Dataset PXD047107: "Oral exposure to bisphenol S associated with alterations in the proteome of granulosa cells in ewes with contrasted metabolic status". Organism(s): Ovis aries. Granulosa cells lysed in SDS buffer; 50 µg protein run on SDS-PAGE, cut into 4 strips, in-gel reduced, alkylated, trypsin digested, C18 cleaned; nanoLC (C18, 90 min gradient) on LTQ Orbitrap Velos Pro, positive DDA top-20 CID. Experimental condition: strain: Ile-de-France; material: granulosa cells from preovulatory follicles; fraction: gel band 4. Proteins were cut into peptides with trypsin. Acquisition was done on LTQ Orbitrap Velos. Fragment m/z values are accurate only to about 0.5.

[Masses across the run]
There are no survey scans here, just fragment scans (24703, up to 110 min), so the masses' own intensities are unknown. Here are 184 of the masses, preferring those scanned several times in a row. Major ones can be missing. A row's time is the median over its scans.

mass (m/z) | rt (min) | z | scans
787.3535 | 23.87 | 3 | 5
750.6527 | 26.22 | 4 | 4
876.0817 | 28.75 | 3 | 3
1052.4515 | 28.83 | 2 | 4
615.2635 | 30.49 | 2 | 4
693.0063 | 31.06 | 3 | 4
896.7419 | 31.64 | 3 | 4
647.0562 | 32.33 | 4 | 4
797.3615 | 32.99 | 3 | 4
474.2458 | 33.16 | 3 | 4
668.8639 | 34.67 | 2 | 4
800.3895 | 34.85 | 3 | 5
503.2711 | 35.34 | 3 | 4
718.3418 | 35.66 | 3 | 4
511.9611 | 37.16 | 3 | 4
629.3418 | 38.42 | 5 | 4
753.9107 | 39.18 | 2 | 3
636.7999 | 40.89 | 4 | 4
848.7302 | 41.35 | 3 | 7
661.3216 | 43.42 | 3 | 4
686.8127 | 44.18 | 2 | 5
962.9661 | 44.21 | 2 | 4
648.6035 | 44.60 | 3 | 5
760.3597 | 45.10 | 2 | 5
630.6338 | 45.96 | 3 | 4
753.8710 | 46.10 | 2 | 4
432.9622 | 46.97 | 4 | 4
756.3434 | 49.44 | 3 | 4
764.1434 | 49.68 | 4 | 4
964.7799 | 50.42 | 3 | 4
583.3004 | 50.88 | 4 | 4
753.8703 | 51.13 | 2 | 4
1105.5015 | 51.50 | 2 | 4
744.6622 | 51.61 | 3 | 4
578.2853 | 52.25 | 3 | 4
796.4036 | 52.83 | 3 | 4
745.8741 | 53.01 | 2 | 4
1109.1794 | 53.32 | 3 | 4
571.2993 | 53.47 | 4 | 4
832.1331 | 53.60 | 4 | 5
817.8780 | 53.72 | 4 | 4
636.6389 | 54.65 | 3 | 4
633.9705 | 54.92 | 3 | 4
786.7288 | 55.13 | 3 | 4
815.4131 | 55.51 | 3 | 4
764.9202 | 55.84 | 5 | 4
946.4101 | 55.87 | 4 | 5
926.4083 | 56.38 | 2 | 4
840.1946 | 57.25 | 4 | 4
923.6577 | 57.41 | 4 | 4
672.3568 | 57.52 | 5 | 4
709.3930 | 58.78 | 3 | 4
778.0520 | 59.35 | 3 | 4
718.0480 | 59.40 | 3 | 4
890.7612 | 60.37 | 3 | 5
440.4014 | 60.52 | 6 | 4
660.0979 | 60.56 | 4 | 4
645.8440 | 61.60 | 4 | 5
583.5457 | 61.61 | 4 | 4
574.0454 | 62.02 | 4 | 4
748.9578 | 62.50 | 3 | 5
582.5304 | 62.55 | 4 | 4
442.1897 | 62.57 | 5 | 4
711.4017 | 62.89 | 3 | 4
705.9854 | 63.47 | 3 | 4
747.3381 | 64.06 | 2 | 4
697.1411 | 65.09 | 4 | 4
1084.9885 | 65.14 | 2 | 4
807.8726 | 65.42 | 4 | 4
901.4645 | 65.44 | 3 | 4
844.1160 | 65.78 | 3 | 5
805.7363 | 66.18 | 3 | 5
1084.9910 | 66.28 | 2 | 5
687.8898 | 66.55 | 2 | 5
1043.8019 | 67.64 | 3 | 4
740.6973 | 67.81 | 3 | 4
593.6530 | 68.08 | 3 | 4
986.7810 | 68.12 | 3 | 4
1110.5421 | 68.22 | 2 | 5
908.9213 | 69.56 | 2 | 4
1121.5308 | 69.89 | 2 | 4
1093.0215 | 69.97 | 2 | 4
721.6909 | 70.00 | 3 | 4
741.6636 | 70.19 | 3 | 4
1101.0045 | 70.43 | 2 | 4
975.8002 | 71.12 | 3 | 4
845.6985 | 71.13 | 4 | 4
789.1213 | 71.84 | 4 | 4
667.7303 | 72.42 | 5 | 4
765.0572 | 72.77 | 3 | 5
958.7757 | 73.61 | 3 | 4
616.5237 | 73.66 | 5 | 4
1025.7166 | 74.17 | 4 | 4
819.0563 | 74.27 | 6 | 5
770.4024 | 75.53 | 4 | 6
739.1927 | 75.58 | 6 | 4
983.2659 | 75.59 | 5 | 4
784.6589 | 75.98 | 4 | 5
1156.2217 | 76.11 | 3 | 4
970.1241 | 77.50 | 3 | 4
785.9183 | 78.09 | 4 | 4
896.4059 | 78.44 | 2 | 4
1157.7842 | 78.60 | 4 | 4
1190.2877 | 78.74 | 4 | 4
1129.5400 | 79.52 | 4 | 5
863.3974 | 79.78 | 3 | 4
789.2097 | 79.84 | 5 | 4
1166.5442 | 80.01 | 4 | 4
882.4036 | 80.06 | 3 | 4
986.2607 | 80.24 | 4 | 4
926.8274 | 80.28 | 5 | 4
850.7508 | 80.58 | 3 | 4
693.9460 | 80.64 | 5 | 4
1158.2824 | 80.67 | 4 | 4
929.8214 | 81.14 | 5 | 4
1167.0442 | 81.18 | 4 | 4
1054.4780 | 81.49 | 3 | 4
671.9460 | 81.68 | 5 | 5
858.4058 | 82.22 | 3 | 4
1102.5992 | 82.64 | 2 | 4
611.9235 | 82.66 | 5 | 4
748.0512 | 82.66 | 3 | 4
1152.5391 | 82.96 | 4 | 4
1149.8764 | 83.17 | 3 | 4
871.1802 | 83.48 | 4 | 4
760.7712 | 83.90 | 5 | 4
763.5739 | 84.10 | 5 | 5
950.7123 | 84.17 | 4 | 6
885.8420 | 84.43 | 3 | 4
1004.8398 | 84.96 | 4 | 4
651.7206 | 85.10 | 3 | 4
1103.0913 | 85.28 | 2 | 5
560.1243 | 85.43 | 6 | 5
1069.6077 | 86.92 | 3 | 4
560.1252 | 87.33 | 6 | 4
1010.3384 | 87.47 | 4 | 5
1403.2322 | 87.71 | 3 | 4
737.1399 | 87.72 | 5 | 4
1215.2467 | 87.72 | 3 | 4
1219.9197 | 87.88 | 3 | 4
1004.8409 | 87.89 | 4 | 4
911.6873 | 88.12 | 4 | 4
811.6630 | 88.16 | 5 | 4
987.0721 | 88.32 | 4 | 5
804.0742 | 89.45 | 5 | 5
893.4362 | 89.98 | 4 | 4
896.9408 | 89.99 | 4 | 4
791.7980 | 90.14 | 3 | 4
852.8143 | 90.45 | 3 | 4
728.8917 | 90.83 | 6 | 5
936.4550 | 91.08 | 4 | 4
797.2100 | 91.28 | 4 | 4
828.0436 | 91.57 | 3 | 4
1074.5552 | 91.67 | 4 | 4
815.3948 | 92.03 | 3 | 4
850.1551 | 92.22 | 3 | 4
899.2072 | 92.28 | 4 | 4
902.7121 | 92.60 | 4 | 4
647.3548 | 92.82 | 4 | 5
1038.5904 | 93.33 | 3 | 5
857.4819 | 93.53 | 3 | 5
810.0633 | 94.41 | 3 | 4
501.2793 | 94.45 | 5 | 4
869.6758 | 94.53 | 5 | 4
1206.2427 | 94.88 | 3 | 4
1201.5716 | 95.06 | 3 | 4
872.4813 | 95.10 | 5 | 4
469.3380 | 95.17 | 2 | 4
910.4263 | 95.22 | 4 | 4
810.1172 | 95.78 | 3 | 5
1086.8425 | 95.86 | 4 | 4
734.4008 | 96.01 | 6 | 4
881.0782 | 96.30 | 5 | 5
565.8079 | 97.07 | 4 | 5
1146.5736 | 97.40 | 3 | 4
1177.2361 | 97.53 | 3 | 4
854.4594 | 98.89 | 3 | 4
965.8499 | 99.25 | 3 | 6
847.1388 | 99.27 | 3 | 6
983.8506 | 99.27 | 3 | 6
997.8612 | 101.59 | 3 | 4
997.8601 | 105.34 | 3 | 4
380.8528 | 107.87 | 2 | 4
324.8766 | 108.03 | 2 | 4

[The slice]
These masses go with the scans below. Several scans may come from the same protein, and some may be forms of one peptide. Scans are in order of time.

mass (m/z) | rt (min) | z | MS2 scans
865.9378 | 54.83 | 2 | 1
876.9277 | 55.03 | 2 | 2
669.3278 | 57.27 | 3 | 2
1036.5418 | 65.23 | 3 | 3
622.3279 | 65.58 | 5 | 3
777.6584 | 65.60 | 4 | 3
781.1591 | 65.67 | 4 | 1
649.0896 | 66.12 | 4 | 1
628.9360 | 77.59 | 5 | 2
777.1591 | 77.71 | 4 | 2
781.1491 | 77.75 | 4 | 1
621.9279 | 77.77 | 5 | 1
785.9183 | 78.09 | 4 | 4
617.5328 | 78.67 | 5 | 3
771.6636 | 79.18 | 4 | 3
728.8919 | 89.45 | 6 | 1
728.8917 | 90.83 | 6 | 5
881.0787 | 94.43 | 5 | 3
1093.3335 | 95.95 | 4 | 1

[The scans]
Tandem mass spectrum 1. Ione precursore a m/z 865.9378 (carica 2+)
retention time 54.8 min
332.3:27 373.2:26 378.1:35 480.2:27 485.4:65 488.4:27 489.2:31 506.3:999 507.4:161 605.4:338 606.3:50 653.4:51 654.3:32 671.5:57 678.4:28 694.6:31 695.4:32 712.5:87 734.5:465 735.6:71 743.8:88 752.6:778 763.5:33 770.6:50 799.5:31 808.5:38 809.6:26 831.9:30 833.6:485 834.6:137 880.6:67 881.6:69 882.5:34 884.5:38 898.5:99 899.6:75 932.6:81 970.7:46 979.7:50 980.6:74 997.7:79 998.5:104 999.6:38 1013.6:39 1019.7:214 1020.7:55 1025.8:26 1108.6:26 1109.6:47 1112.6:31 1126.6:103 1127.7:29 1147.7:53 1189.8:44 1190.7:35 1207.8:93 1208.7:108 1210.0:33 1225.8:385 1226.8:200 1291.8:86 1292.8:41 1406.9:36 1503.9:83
Interpretation: INPDGSQSVVEVPYAR
Chance of being right: 99%
What each peak is: 480.2 (b5-NH3) | 488.4 (y4-H2O) | 506.3 (y4) | 507.4 (y4 iso1) | 605.4 (y5) | 606.3 (y5 iso1) | 695.4 (b7-NH3) | 712.5 (b7) | 734.5 (y6) | 735.6 (y6 iso1) | 752.6 (y14++) | 799.5 (b8) | 833.6 (y7) | 834.6 (y7 iso1) | 880.6 (b9-H2O) | 881.6 (b9-NH3) | 882.5 (b9-NH3 iso1) | 898.5 (b9) | 932.6 (y8) | 979.7 (b10-H2O) | 980.6 (b10-NH3) | 997.7 (b10) | 1019.7 (y9) | 1020.7 (y9 iso1) | 1108.6 (b11-H2O) | 1109.6 (b11-NH3) | 1126.6 (b11) | 1127.7 (b11 iso1) | 1147.7 (y10) | 1207.8 (b12-H2O) | 1208.7 (b12-NH3) | 1225.8 (b12) | 1226.8 (b12 iso1) | 1291.8 (y12) | 1292.8 (y12 iso1) | 1406.9 (y13) | 1503.9 (y14)

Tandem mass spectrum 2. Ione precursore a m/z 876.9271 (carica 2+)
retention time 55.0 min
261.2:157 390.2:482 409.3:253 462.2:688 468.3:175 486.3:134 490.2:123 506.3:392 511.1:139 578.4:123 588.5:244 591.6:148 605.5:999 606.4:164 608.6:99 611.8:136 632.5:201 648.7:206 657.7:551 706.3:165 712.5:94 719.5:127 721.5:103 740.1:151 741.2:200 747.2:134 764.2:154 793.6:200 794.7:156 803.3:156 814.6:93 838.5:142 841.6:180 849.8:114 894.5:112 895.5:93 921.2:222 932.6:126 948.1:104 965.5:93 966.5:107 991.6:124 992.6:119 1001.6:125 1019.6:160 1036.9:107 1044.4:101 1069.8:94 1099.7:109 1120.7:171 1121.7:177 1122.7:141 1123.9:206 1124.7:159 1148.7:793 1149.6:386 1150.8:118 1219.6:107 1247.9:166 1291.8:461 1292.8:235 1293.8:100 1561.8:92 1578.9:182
Compared with scan 1, the neutral mass is about 21.98 Da heavier. Shared peaks include that scan's y4, y5, y8 and y12. Shifted by that mass: that scan's b11 to 1148.7.
Interpretation: INPDGSQSVVEVPYAR with a sodium ion in place of a proton (+21.982 Da); the site is not settled
Chance of being right: 90%
What each peak is: 409.3 (y3) | 462.2 (b4) | 506.3 (y4) | 578.4 (a6) | 588.5 (y5-NH3 or b6-H2O) | 605.5 (y5) | 606.4 (b6) | 803.3 (b8-H2O) | 932.6 (y8) | 1001.6 (b10-H2O or y9-H2O) | 1019.6 (b10 or y9) | 1120.7 (a11) | 1148.7 (b11) | 1149.6 (b11 iso1) | 1291.8 (y12) | 1292.8 (y12 iso1) | 1561.8 (b15-NH3) | 1578.9 (b15)

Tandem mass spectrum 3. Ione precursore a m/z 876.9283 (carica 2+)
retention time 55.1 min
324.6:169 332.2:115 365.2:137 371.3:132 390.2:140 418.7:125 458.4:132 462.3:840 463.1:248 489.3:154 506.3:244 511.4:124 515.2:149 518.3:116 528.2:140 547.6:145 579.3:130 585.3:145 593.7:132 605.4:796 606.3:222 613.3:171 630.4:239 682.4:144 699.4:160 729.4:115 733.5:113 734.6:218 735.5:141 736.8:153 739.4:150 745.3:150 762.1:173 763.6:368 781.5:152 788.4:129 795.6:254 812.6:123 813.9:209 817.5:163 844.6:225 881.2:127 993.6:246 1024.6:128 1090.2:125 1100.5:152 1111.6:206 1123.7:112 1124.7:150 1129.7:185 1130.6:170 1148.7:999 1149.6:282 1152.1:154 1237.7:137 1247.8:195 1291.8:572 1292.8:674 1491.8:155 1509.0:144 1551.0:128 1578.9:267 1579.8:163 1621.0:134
Interpretation: no confident match

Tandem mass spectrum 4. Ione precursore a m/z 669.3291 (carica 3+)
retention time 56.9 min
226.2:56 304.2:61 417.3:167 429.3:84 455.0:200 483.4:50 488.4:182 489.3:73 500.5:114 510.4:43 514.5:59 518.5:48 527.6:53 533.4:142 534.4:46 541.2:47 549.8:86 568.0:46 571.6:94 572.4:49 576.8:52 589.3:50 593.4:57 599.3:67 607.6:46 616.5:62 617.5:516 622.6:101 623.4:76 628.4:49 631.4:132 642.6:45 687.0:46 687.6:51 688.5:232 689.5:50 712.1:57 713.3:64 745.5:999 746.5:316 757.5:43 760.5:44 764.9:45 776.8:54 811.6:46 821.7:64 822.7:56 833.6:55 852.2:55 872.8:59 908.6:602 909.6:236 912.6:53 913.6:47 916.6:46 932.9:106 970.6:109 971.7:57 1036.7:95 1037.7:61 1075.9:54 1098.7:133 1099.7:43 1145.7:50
Interpretation: AAWDKVGGNAGAYGAEALER
Chance of being right: 99%
What each peak is: 417.3 (y3) | 455.0 (y8++) | 488.4 (y4) | 489.3 (y4 iso1) | 514.5 (b11++) | 549.8 (b12++) | 617.5 (y5) | 622.6 (b13-H2O++) | 688.5 (y6) | 689.5 (y6 iso1) | 745.5 (y7) | 746.5 (y7 iso1) | 757.5 (a8) | 852.2 (b18++) | 908.6 (y8) | 909.6 (y8 iso1) | 916.6 (b19++) | 932.9 (y18++) | 970.6 (b10) | 971.7 (b10 iso1) | 1036.7 (y10) | 1037.7 (y10 iso1) | 1098.7 (b12) | 1099.7 (b12 iso1)

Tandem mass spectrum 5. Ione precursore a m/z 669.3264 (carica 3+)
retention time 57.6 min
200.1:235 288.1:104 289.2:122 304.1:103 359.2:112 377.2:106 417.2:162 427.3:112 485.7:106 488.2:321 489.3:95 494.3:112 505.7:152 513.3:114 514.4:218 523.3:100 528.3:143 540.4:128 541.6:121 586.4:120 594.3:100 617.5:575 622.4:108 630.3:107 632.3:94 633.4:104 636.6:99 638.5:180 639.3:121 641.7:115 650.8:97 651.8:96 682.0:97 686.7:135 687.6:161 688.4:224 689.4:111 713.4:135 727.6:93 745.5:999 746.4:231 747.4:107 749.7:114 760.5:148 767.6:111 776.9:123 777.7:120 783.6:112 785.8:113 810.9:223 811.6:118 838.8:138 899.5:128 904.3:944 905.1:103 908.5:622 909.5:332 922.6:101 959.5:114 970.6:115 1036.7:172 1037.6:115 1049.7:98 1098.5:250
The same precursor as scan 4. The peaks in common include that scan's b12, y3, y4, y5, y6, y7, y8 and y10.
Interpretation: AAWDKVGGNAGAYGAEALER
Chance of being right: 99%
What each peak is: 304.1 (y2) | 417.2 (y3) | 485.7 (b10++) | 488.2 (y4) | 489.3 (y4 iso1) | 514.4 (b11++) | 617.5 (y5) | 622.4 (y18+++ or b13-H2O++) | 688.4 (y6) | 689.4 (y6 iso1) | 745.5 (y7) | 746.4 (y7 iso1) | 899.5 (b9) | 908.5 (y8) | 909.5 (y8 iso1) | 970.6 (b10) | 1036.7 (y10) | 1037.6 (y10 iso1) | 1098.5 (b12)

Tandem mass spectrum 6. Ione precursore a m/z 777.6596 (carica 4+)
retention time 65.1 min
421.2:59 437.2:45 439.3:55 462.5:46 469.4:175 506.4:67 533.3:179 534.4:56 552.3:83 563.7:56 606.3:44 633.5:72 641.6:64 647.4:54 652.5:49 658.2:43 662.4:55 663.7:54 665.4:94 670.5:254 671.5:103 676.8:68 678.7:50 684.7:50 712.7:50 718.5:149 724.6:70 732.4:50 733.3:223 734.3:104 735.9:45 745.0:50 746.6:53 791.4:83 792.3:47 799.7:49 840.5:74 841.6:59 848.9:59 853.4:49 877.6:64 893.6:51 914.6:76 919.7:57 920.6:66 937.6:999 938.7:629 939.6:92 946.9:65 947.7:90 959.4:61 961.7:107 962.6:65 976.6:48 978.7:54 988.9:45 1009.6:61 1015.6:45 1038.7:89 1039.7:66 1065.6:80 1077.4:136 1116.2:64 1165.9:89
Interpretation: LLSHTLLVTLAC[Carbamidomethyl]HHPNDFTPAVHASLDK
Chance of being right: 90%
What each peak is: 469.4 (y9++) | 533.3 (y5) | 552.3 (b5) | 647.4 (b6-H2O) | 665.4 (b6) | 670.5 (y6) | 671.5 (y6 iso1) | 840.5 (y8) | 877.6 (b8) | 893.6 (y16++) | 937.6 (y9) | 938.7 (y9 iso1) | 978.7 (b9) | 1038.7 (y10) | 1039.7 (y10 iso1) | 1065.6 (y19++) | 1116.2 (y20++) | 1165.9 (y21++)

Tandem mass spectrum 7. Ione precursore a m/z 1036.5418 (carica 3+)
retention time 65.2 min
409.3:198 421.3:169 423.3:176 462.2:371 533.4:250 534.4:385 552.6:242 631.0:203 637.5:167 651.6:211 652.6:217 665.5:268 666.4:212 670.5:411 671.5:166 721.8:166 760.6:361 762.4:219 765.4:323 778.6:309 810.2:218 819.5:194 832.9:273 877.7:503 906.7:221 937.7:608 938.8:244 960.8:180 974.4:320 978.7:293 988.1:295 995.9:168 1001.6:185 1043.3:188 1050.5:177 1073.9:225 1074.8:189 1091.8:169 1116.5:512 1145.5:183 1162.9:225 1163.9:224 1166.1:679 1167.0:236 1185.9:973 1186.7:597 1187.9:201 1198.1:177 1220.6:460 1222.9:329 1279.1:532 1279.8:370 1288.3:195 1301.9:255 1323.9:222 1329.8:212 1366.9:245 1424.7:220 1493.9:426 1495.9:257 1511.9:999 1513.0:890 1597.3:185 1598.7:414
The same neutral mass as scan 6, in a different charge state and at about the same time. Recurring here: that scan's b6, b8, b9, y5, y6, y9 and y20++.
Interpretation: LLSHTLLVTLAC[Carbamidomethyl]HHPNDFTPAVHASLDK
Chance of being right: 99%
What each peak is: 462.2 (y4) | 533.4 (y5) | 637.5 (a6) | 665.5 (b6) | 670.5 (y6) | 671.5 (y6 iso1) | 760.6 (b7-H2O) | 778.6 (b7) | 877.7 (b8) | 937.7 (y9) | 938.8 (y9 iso1) | 978.7 (b9) | 988.1 (b27+++) | 1091.8 (b10) | 1116.5 (y20++) | 1162.9 (b11) | 1185.9 (y11) | 1186.7 (y11 iso1) | 1279.1 (y23++) | 1288.3 (b23++) | 1323.9 (b24++) | 1511.9 (y14) | 1513.0 (y14 iso1)

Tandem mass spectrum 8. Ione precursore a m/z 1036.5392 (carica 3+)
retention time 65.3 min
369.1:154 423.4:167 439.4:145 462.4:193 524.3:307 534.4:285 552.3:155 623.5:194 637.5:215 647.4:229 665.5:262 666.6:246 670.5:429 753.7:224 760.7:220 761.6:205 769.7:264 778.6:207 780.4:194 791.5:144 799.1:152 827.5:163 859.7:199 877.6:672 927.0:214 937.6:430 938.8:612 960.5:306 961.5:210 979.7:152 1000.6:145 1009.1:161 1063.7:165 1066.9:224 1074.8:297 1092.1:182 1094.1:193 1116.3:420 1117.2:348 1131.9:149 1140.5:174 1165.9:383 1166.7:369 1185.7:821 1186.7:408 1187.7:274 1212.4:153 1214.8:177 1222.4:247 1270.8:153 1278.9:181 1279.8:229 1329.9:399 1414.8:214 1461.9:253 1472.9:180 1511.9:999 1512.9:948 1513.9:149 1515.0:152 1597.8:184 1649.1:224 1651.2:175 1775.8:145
The same precursor as scan 7 and at about the same time. The peaks in common include that scan's b8, y4, y6, y9, y11, y14, y20++ and y23++.
Interpretation: LLSHTLLVTLAC[Carbamidomethyl]HHPNDFTPAVHASLDK
Chance of being right: 90%
What each peak is: 439.4 (b8++) | 462.4 (y4) | 534.4 (b5-H2O) | 552.3 (b5) | 637.5 (a6) | 647.4 (b6-H2O) | 665.5 (b6) | 670.5 (y6) | 778.6 (b7) | 799.1 (b14++) | 859.7 (b8-H2O) | 877.6 (b8) | 937.6 (y9) | 1009.1 (y18++) | 1116.3 (y20++) | 1165.9 (y21++) | 1185.7 (y11) | 1186.7 (y11 iso1) | 1222.4 (y22++) | 1278.9 (y23++) | 1414.8 (y13) | 1511.9 (y14) | 1512.9 (y14 iso1)

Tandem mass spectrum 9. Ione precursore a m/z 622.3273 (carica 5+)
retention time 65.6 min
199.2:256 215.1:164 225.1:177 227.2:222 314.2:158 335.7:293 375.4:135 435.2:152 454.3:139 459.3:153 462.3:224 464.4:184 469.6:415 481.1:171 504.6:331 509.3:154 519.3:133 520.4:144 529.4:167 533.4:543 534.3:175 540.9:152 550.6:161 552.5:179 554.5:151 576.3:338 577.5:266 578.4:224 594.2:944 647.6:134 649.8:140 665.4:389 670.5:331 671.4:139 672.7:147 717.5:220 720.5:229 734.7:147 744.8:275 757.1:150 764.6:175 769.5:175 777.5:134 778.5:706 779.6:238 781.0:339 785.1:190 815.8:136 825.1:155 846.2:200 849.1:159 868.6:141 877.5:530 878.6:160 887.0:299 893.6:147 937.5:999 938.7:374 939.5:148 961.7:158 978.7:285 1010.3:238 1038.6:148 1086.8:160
Same neutral mass as scan 7, at another charge and at about the same time. The peaks in common include scan 7's b6, b7, b8, b9, y4, y5, y6 and y9.
Interpretation: LLSHTLLVTLAC[Carbamidomethyl]HHPNDFTPAVHASLDK
Chance of being right: 99%
What each peak is: 199.2 (a2) | 227.2 (b2) | 314.2 (b3) | 335.7 (y6++) | 462.3 (y4) | 469.6 (y9++) | 504.6 (y14+++) | 533.4 (y5) | 552.5 (b5) | 665.4 (b6) | 670.5 (y6) | 671.4 (y6 iso1) | 769.5 (y7) | 778.5 (b7) | 779.6 (b7 iso1) | 825.1 (y15++) | 877.5 (b8) | 878.6 (b8 iso1) | 893.6 (y16++) | 937.5 (y9) | 938.7 (y9 iso1) | 978.7 (b9) | 1038.6 (y10)

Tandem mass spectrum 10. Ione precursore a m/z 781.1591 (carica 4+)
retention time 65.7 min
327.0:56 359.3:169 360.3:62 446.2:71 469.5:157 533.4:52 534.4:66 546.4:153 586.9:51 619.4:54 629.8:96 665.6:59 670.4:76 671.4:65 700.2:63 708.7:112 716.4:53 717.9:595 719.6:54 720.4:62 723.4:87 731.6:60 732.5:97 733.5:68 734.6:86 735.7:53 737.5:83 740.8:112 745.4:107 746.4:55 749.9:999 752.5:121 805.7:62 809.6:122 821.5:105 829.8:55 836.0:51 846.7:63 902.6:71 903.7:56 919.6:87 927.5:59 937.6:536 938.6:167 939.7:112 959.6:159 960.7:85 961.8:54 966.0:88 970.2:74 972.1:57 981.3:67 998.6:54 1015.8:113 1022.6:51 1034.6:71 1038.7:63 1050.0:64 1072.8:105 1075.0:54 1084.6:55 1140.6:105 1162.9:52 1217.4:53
Interpretation: LLSHTLLVTLAC[Propionamide]HHPNDFTPAVHASLDK
Chance of being right: 35%
What each peak is: 469.5 (y9++) | 533.4 (y5) | 534.4 (b5-H2O) | 546.4 (b10++) | 670.4 (y6) | 737.5 (b13++) | 752.5 (y7-NH3) | 919.6 (y9-H2O) | 937.6 (y9) | 938.6 (y9 iso1) | 966.0 (y26+++) | 1015.8 (y18++) | 1038.7 (y10) | 1072.8 (y19++) | 1162.9 (b11)

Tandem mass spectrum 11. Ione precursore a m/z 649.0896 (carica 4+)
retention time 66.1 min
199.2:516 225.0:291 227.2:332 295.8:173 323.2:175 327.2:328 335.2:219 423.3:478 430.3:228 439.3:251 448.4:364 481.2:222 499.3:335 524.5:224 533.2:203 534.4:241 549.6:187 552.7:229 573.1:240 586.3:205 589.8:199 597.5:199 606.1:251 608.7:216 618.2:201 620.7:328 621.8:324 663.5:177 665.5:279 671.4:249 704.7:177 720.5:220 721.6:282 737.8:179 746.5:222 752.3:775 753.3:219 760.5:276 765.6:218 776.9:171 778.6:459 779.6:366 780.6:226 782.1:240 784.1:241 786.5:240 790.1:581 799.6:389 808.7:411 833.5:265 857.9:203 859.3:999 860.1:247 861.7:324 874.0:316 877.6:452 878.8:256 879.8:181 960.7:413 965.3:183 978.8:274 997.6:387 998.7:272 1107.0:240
Relative to scan 8, the neutral mass is about 514.27 Da lighter. The peaks in common include scan 8's b6, b7 and b8. Shifted by that mass, divided by the ion's charge: scan 8's y9 to 423.3 (y4 here), y11 to 671.4 (y6 here), y14 to 997.6 (y9 here), y18++ to 752.3 (y13++ here), y20++ to 859.3 (y15++ here).
Interpretation: LLSHTLLVTLAC[Carbamidomethyl]HHPNDFTPAVH
Chance of being right: 99%
What each peak is: 199.2 (a2) | 227.2 (b2) | 423.3 (y4) | 499.3 (y9++) | 524.5 (y5) | 534.4 (b5-H2O) | 573.1 (b11-H2O++ or y15+++) | 665.5 (b6) | 671.4 (y6) | 721.6 (b13-H2O++) | 752.3 (y13++) | 778.6 (b7) | 786.5 (y7) | 790.1 (y21+++ or b14-H2O++) | 808.7 (y14++) | 859.3 (y15++) | 877.6 (b8) | 878.8 (b8 iso1) | 960.7 (b9-H2O) | 965.3 (y17++) | 978.8 (b9) | 997.6 (y9) | 998.7 (y9 iso1)

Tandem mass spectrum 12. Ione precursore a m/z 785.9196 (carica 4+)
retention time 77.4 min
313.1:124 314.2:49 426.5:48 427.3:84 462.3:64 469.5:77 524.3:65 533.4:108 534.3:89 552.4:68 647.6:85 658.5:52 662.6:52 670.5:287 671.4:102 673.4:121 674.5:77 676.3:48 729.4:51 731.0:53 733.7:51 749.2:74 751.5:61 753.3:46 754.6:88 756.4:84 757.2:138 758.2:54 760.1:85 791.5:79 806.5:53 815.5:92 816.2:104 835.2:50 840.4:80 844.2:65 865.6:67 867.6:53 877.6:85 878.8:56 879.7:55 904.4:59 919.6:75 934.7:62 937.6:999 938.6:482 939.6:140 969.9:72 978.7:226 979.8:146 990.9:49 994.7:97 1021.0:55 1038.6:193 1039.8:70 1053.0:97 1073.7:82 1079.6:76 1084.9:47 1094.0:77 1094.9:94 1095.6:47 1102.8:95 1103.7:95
Interpretation: LLSHTLLVTLAC[Carbamidomethyl]H[Carbamidomethyl]LPNDFTPAVHASLDK
Chance of being right: 30%
What each peak is: 462.3 (y4) | 533.4 (y5) | 552.4 (b5) | 670.5 (y6) | 671.4 (y6 iso1) | 751.5 (y7-H2O) | 756.4 (y14++) | 815.5 (b14++) | 877.6 (b8) | 878.8 (b8 iso1) | 919.6 (y9-H2O) | 937.6 (y9) | 938.6 (y9 iso1) | 978.7 (b9 or b17++) | 1038.6 (y10) | 1102.8 (b19++)

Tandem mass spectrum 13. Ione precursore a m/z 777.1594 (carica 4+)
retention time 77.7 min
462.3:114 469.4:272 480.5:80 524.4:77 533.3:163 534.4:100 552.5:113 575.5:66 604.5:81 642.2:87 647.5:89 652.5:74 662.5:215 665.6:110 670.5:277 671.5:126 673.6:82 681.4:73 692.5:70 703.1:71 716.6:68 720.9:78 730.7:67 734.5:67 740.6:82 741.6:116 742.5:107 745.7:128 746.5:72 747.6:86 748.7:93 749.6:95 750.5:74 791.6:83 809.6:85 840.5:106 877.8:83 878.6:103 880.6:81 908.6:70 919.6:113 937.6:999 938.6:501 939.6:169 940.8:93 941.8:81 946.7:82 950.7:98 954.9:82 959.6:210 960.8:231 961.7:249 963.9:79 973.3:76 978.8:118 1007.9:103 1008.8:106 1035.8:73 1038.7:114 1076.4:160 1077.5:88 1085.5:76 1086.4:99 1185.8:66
Interpretation: LLSHTLLVTLAC[Carbamidomethyl]HLPNDFTPAVHASLDK and a sodium ion in place of a proton (+21.982 Da), position not fixed by the fragments
Chance of being right: 40%
What each peak is: 462.3 (y4) | 469.4 (y9++) | 533.3 (y5) | 552.5 (b5) | 647.5 (b6-H2O) | 652.5 (y6-H2O) | 665.6 (b6) | 670.5 (y6) | 671.5 (y6 iso1) | 730.7 (b13++) | 840.5 (y8) | 877.8 (b8) | 919.6 (y9-H2O) | 937.6 (y9) | 938.6 (y9 iso1) | 960.8 (b9-H2O or y26+++) | 978.8 (b9) | 1038.7 (y10) | 1076.4 (b19-H2O++) | 1085.5 (b19++) | 1185.8 (y11)

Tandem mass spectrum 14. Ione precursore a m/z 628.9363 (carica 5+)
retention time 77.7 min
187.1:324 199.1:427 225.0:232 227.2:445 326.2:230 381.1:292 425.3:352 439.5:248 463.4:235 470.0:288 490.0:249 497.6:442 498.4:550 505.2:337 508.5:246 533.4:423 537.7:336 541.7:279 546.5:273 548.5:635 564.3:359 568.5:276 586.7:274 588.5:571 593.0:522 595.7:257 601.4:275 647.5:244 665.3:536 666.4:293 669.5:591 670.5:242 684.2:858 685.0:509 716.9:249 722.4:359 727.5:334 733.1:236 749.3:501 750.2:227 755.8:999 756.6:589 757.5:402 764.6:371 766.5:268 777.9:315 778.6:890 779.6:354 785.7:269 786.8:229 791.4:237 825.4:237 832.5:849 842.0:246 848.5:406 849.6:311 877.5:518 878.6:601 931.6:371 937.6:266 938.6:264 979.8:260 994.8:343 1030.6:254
Interpretation: no reliable match

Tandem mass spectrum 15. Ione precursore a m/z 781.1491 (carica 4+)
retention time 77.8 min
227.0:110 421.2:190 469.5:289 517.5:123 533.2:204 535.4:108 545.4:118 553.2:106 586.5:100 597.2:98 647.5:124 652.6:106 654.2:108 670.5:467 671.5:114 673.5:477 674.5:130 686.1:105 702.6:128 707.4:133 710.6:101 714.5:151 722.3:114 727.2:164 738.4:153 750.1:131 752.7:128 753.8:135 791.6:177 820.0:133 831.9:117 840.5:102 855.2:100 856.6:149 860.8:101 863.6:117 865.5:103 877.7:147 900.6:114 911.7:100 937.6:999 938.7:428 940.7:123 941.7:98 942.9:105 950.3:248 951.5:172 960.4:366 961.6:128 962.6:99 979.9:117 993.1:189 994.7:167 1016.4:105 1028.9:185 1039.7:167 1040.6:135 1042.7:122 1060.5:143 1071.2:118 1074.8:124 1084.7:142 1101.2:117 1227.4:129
Interpretation: LLSHTLLVTLAC[Carbamidomethyl]HLPNDFTPAVHASLDK + a calcium ion in place of two protons (+37.947 Da) (site open)
Chance of being right: 90%
What each peak is: 469.5 (y9++) | 517.5 (y14+++) | 533.2 (y5) | 647.5 (b6-H2O) | 654.2 (y17+++) | 670.5 (y6) | 671.5 (y6 iso1) | 820.0 (y22+++) | 831.9 (y15++) | 840.5 (y8) | 877.7 (b8) | 900.6 (y16++) | 937.6 (y9) | 938.7 (y9 iso1) | 1016.4 (y18++) | 1042.7 (b18++)

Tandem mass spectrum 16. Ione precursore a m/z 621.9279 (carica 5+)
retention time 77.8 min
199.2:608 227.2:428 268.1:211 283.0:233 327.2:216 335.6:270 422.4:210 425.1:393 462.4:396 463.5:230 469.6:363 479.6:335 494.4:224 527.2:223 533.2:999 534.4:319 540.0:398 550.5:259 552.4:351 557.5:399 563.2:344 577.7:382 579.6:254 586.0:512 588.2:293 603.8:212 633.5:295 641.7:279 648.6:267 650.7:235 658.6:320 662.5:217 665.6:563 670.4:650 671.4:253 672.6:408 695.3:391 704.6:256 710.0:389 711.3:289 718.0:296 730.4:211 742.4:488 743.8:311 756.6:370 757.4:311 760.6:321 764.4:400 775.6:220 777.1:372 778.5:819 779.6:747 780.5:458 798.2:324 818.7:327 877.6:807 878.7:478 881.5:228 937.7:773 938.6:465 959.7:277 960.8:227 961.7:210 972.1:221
Interpretation: unassigned

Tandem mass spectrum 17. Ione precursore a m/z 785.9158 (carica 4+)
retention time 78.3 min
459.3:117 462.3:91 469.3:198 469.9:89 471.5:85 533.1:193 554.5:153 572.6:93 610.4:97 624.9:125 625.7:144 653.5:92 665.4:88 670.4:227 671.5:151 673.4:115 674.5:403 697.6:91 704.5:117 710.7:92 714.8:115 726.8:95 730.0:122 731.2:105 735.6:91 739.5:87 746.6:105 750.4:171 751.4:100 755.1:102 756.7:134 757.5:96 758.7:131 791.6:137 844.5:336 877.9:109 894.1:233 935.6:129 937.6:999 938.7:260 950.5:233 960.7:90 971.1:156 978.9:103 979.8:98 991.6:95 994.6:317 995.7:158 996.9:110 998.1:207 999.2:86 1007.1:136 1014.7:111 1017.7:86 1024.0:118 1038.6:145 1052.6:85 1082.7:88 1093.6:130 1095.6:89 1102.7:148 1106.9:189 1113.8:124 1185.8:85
Interpretation: unknown

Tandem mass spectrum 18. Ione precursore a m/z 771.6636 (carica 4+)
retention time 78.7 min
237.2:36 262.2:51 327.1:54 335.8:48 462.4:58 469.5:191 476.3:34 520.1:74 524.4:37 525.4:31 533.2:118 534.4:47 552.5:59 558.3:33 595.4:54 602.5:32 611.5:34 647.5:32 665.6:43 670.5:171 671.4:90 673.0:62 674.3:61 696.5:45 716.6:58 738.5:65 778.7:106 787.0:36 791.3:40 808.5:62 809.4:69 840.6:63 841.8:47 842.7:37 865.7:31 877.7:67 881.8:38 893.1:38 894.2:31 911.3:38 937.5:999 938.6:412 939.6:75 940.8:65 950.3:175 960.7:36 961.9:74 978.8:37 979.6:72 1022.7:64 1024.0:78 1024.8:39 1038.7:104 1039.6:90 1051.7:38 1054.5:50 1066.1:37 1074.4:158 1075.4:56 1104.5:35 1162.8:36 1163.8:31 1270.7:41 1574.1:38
Compared with scan 15, the neutral mass is about 37.94 Da lighter. Shared peaks include that scan's b8, y5, y6, y8, y9 and y9++. Moved by the same mass, divided by the ion's charge: scan 15's y16++ to 881.8.
Interpretation: LLSHTLLVTLAC[Carbamidomethyl]HLPNDFTPAVHASLDK
Chance of being right: 99%
What each peak is: 262.2 (y2) | 335.8 (y6++) | 462.4 (y4) | 469.5 (y9++) | 533.2 (y5) | 552.5 (b5) | 647.5 (b6-H2O) | 665.6 (b6) | 670.5 (y6) | 671.4 (y6 iso1) | 778.7 (b7) | 787.0 (b14++) | 840.6 (y8) | 877.7 (b8) | 881.8 (y16++) | 937.5 (y9) | 938.6 (y9 iso1) | 950.3 (b17++) | 960.7 (b9-H2O) | 978.8 (b9) | 1038.7 (y10) | 1074.4 (b19++) | 1162.8 (b11) | 1163.8 (b11 iso1)

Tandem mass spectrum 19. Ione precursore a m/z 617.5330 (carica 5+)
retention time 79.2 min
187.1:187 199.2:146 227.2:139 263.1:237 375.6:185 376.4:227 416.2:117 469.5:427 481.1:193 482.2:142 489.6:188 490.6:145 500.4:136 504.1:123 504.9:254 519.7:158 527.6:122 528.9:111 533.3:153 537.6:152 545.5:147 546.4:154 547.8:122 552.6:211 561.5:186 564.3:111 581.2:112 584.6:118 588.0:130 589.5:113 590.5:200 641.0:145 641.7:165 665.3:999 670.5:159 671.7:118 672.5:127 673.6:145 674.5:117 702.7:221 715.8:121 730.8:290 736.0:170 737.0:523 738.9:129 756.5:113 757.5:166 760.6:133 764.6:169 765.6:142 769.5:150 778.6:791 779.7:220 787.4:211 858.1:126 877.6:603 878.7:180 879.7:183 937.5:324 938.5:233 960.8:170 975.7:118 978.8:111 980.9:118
Same neutral mass as scan 18, in a different charge state. Recurring here: that scan's b5, b7, b8, b9, y5, y6, y9 and y9++.
Interpretation: LLSHTLLVTLAC[Carbamidomethyl]HLPNDFTPAVHASLDK
Chance of being right: 99%
What each peak is: 199.2 (a2) | 227.2 (b2) | 469.5 (y9++) | 533.3 (y5) | 546.4 (b10++) | 552.6 (b5) | 665.3 (y18+++ or b6) | 670.5 (y6) | 756.5 (y14++) | 760.6 (b7-H2O) | 769.5 (y7) | 778.6 (b7) | 779.7 (b7 iso1) | 877.6 (b8) | 878.7 (b8 iso1) | 937.5 (y9) | 938.5 (y9 iso1) | 978.8 (b9)

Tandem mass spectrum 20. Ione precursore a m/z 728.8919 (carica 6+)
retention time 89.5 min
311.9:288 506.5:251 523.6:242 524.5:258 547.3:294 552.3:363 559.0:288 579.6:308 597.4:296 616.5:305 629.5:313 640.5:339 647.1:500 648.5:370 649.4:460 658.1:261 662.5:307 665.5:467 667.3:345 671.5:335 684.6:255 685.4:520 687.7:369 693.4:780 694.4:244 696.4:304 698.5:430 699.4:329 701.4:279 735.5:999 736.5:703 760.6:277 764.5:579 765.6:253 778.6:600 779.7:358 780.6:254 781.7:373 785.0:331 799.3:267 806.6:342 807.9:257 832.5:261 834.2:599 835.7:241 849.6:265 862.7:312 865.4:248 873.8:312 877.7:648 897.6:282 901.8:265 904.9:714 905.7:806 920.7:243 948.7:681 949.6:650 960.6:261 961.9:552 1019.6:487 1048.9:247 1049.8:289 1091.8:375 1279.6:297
Relative to scan 6, the neutral mass is about 1260.70 Da heavier. Shared peaks include that scan's b5, b6 and b8.
Interpretation: LLSHTLLVTLAC[Carbamidomethyl]HHPNDFTPAVHASLDKFLANVSTVLTSK
Chance of being right: 90%
What each peak is: 547.3 (y5) | 552.3 (b5) | 648.5 (y6) | 665.5 (b6) | 701.4 (y20+++) | 735.5 (y7) | 760.6 (b7-H2O) | 778.6 (b7) | 779.7 (b7 iso1) | 799.3 (b14++) | 877.7 (b8) | 897.6 (y17++) | 948.7 (y9) | 960.6 (b9-H2O) | 1019.6 (y10) | 1091.8 (b10)

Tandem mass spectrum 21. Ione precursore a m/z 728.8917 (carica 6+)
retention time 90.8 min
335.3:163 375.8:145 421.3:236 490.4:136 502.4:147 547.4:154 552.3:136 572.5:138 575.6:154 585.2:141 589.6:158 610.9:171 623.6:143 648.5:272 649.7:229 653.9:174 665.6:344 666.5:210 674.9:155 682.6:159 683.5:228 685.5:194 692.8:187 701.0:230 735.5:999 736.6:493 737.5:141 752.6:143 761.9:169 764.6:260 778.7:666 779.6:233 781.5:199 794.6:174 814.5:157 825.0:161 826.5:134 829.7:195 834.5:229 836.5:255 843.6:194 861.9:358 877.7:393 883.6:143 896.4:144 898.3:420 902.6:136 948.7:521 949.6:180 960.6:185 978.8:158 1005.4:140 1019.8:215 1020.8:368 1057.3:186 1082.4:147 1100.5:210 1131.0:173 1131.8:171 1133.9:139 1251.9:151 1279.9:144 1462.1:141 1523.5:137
The same precursor as scan 20. Recurring here: that scan's b6, b7, b8, y5, y6, y7, y9 and y10.
Interpretation: LLSHTLLVTLAC[Carbamidomethyl]HHPNDFTPAVHASLDKFLANVSTVLTSK
Chance of being right: 90%
What each peak is: 335.3 (y3) | 547.4 (y5) | 552.3 (b5) | 648.5 (y6) | 665.6 (b6) | 735.5 (y7) | 736.6 (y7 iso1) | 778.7 (b7) | 779.6 (b7 iso1) | 834.5 (y8) | 877.7 (b8) | 948.7 (y9) | 949.6 (y9 iso1) | 978.8 (b9) | 1019.8 (y10) | 1279.9 (y12)

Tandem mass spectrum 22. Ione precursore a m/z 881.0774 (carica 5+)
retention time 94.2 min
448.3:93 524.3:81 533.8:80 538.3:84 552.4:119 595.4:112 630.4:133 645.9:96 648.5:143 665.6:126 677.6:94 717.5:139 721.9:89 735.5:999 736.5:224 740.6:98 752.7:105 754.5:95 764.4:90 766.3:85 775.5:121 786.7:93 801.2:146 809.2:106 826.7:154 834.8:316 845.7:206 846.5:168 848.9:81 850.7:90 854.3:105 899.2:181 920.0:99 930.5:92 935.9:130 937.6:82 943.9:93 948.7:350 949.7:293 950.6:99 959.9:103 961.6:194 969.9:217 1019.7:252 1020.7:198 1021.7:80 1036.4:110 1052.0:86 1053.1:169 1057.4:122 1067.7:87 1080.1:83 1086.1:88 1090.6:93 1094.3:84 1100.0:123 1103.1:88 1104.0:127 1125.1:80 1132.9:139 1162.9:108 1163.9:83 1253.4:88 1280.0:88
Interpretation: LLSHTLLVTLAC[Carbamidomethyl]H[Carbamidomethyl]LPNDFTPAVHASLDKFLANVSTVLTSK
Chance of being right: 10%
Also possible: LLSHTLLVTLAC[Carbamidomethyl]HLPNDFTPAVHASLDK[Carbamidomethyl]FLANVSTVLTSK (5%); LLSHTLLVTLAC[Carbamidomethyl]HLPND[Carbamidomethyl]FTPAVHASLDKFLANVSTVLTSK (5%)
What each peak is, taking the likeliest candidate: 448.3 (y4) | 648.5 (y6) | 665.6 (b6) | 735.5 (y7) | 736.5 (y7 iso1) | 834.8 (y8) | 948.7 (y9) | 1019.7 (y10) | 1020.7 (y10 iso1) | 1100.0 (y21++) | 1132.9 (y11) | 1162.9 (b11) | 1163.9 (b11 iso1)

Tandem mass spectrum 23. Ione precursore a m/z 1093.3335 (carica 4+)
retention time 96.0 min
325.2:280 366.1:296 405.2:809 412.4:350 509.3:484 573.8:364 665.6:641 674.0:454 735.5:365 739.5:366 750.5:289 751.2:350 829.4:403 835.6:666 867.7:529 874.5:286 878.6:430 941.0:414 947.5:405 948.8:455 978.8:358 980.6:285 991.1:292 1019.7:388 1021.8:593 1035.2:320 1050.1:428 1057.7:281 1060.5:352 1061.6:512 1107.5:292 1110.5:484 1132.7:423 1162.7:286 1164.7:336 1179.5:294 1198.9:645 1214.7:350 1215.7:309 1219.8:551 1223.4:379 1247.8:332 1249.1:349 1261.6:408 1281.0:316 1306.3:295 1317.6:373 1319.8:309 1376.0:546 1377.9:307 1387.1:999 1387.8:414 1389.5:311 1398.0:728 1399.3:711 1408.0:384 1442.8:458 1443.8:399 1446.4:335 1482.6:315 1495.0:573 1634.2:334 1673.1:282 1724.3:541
Interpretation: LLSHTLLVTLAC[Carbamidomethyl]HHPNDFTPAVHASLDKFLANVSTVLTSK isolated at M+2
Chance of being right: 70%
Also possible: LLSHTLLVTLAC[Carbamidomethyl]HHPN[Deamidated]DFTPAVHASLDKFLANVSTVLTSK isolated at M+1 (15%)
What each peak is, taking the likeliest candidate: 665.6 (b6) | 735.5 (y7) | 750.5 (a7) | 948.8 (y9) | 978.8 (b9) | 1019.7 (y10) | 1132.7 (y11) | 1162.7 (b11) | 1219.8 (b22++) | 1387.1 (y26++) | 1408.0 (y13)

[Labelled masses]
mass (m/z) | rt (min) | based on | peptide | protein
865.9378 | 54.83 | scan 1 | INPDGSQSVVEVPYAR | Uncharacterized protein (A0A6P3E326)
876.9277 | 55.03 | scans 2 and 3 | INPDGSQSVVEVPYAR, carrying a sodium ion in place of a proton (+21.982 Da) at an undetermined site | Uncharacterized protein (A0A6P3E326)
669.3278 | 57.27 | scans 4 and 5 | AAWDKVGGNAGAYGAEALER | a variant or close relative of Hemoglobin subunit alpha-1/2 (P68240)
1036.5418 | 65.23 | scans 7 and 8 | LLSHTLLVTLAC[Carbamidomethyl]HHPNDFTPAVHASLDK | a variant or close relative of Hemoglobin subunit alpha-1/2 (P68240)
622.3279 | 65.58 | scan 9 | LLSHTLLVTLAC[Carbamidomethyl]HHPNDFTPAVHASLDK | a variant or close relative of Hemoglobin subunit alpha-1/2 (P68240)
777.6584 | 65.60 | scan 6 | LLSHTLLVTLAC[Carbamidomethyl]HHPNDFTPAVHASLDK | a variant or close relative of Hemoglobin subunit alpha-1/2 (P68240)
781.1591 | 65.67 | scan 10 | LLSHTLLVTLAC[Propionamide]HHPNDFTPAVHASLDK (only a guess) | a variant or close relative of Hemoglobin subunit alpha-1/2 (P68240), if the peptide is right
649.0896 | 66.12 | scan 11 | LLSHTLLVTLAC[Carbamidomethyl]HHPNDFTPAVH | a variant or close relative of Hemoglobin subunit alpha-1/2 (P68240)
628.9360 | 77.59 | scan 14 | no label | -
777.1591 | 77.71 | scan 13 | LLSHTLLVTLAC[Carbamidomethyl]HLPNDFTPAVHASLDK with a sodium ion in place of a proton (+21.982 Da) (unlocalised) (only a guess) | a variant or close relative of Hemoglobin subunit alpha-1/2 (P68240), if the peptide is right
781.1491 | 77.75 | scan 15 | LLSHTLLVTLAC[Carbamidomethyl]HLPNDFTPAVHASLDK with a calcium ion in place of two protons (+37.947 Da) (unlocalised) | a variant or close relative of Hemoglobin subunit alpha-1/2 (P68240)
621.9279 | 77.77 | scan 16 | no label | -
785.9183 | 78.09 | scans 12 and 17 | LLSHTLLVTLAC[Carbamidomethyl]H[Carbamidomethyl]LPNDFTPAVHASLDK (only a guess) | a variant or close relative of Hemoglobin subunit alpha-1/2 (P68240), if the peptide is right
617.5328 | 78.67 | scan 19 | LLSHTLLVTLAC[Carbamidomethyl]HLPNDFTPAVHASLDK | a variant or close relative of Hemoglobin subunit alpha-1/2 (P68240)
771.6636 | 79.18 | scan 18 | LLSHTLLVTLAC[Carbamidomethyl]HLPNDFTPAVHASLDK | a variant or close relative of Hemoglobin subunit alpha-1/2 (P68240)
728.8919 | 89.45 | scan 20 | LLSHTLLVTLAC[Carbamidomethyl]HHPNDFTPAVHASLDKFLANVSTVLTSK | a variant or close relative of Hemoglobin subunit alpha-1/2 (P68240)
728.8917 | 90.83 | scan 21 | LLSHTLLVTLAC[Carbamidomethyl]HHPNDFTPAVHASLDKFLANVSTVLTSK | a variant or close relative of Hemoglobin subunit alpha-1/2 (P68240)
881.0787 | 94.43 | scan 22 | LLSHTLLVTLAC[Carbamidomethyl]H[Carbamidomethyl]LPNDFTPAVHASLDKFLANVSTVLTSK (only a guess) | a variant or close relative of Hemoglobin subunit alpha-1/2 (P68240), if the peptide is right
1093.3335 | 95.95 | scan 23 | LLSHTLLVTLAC[Carbamidomethyl]HHPNDFTPAVHASLDKFLANVSTVLTSK isolated at M+2 (uncertain) | a variant or close relative of Hemoglobin subunit alpha-1/2 (P68240)

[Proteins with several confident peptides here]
- Scans 4, 5, 6, 7, 8, 9, 11, 15, 18, 19, 20, 21 and 23: 5 peptides of Hemoglobin subunit alpha-1/2 (P68240) or of its close relatives. Scans 10, 12, 13 and 22 may belong here too.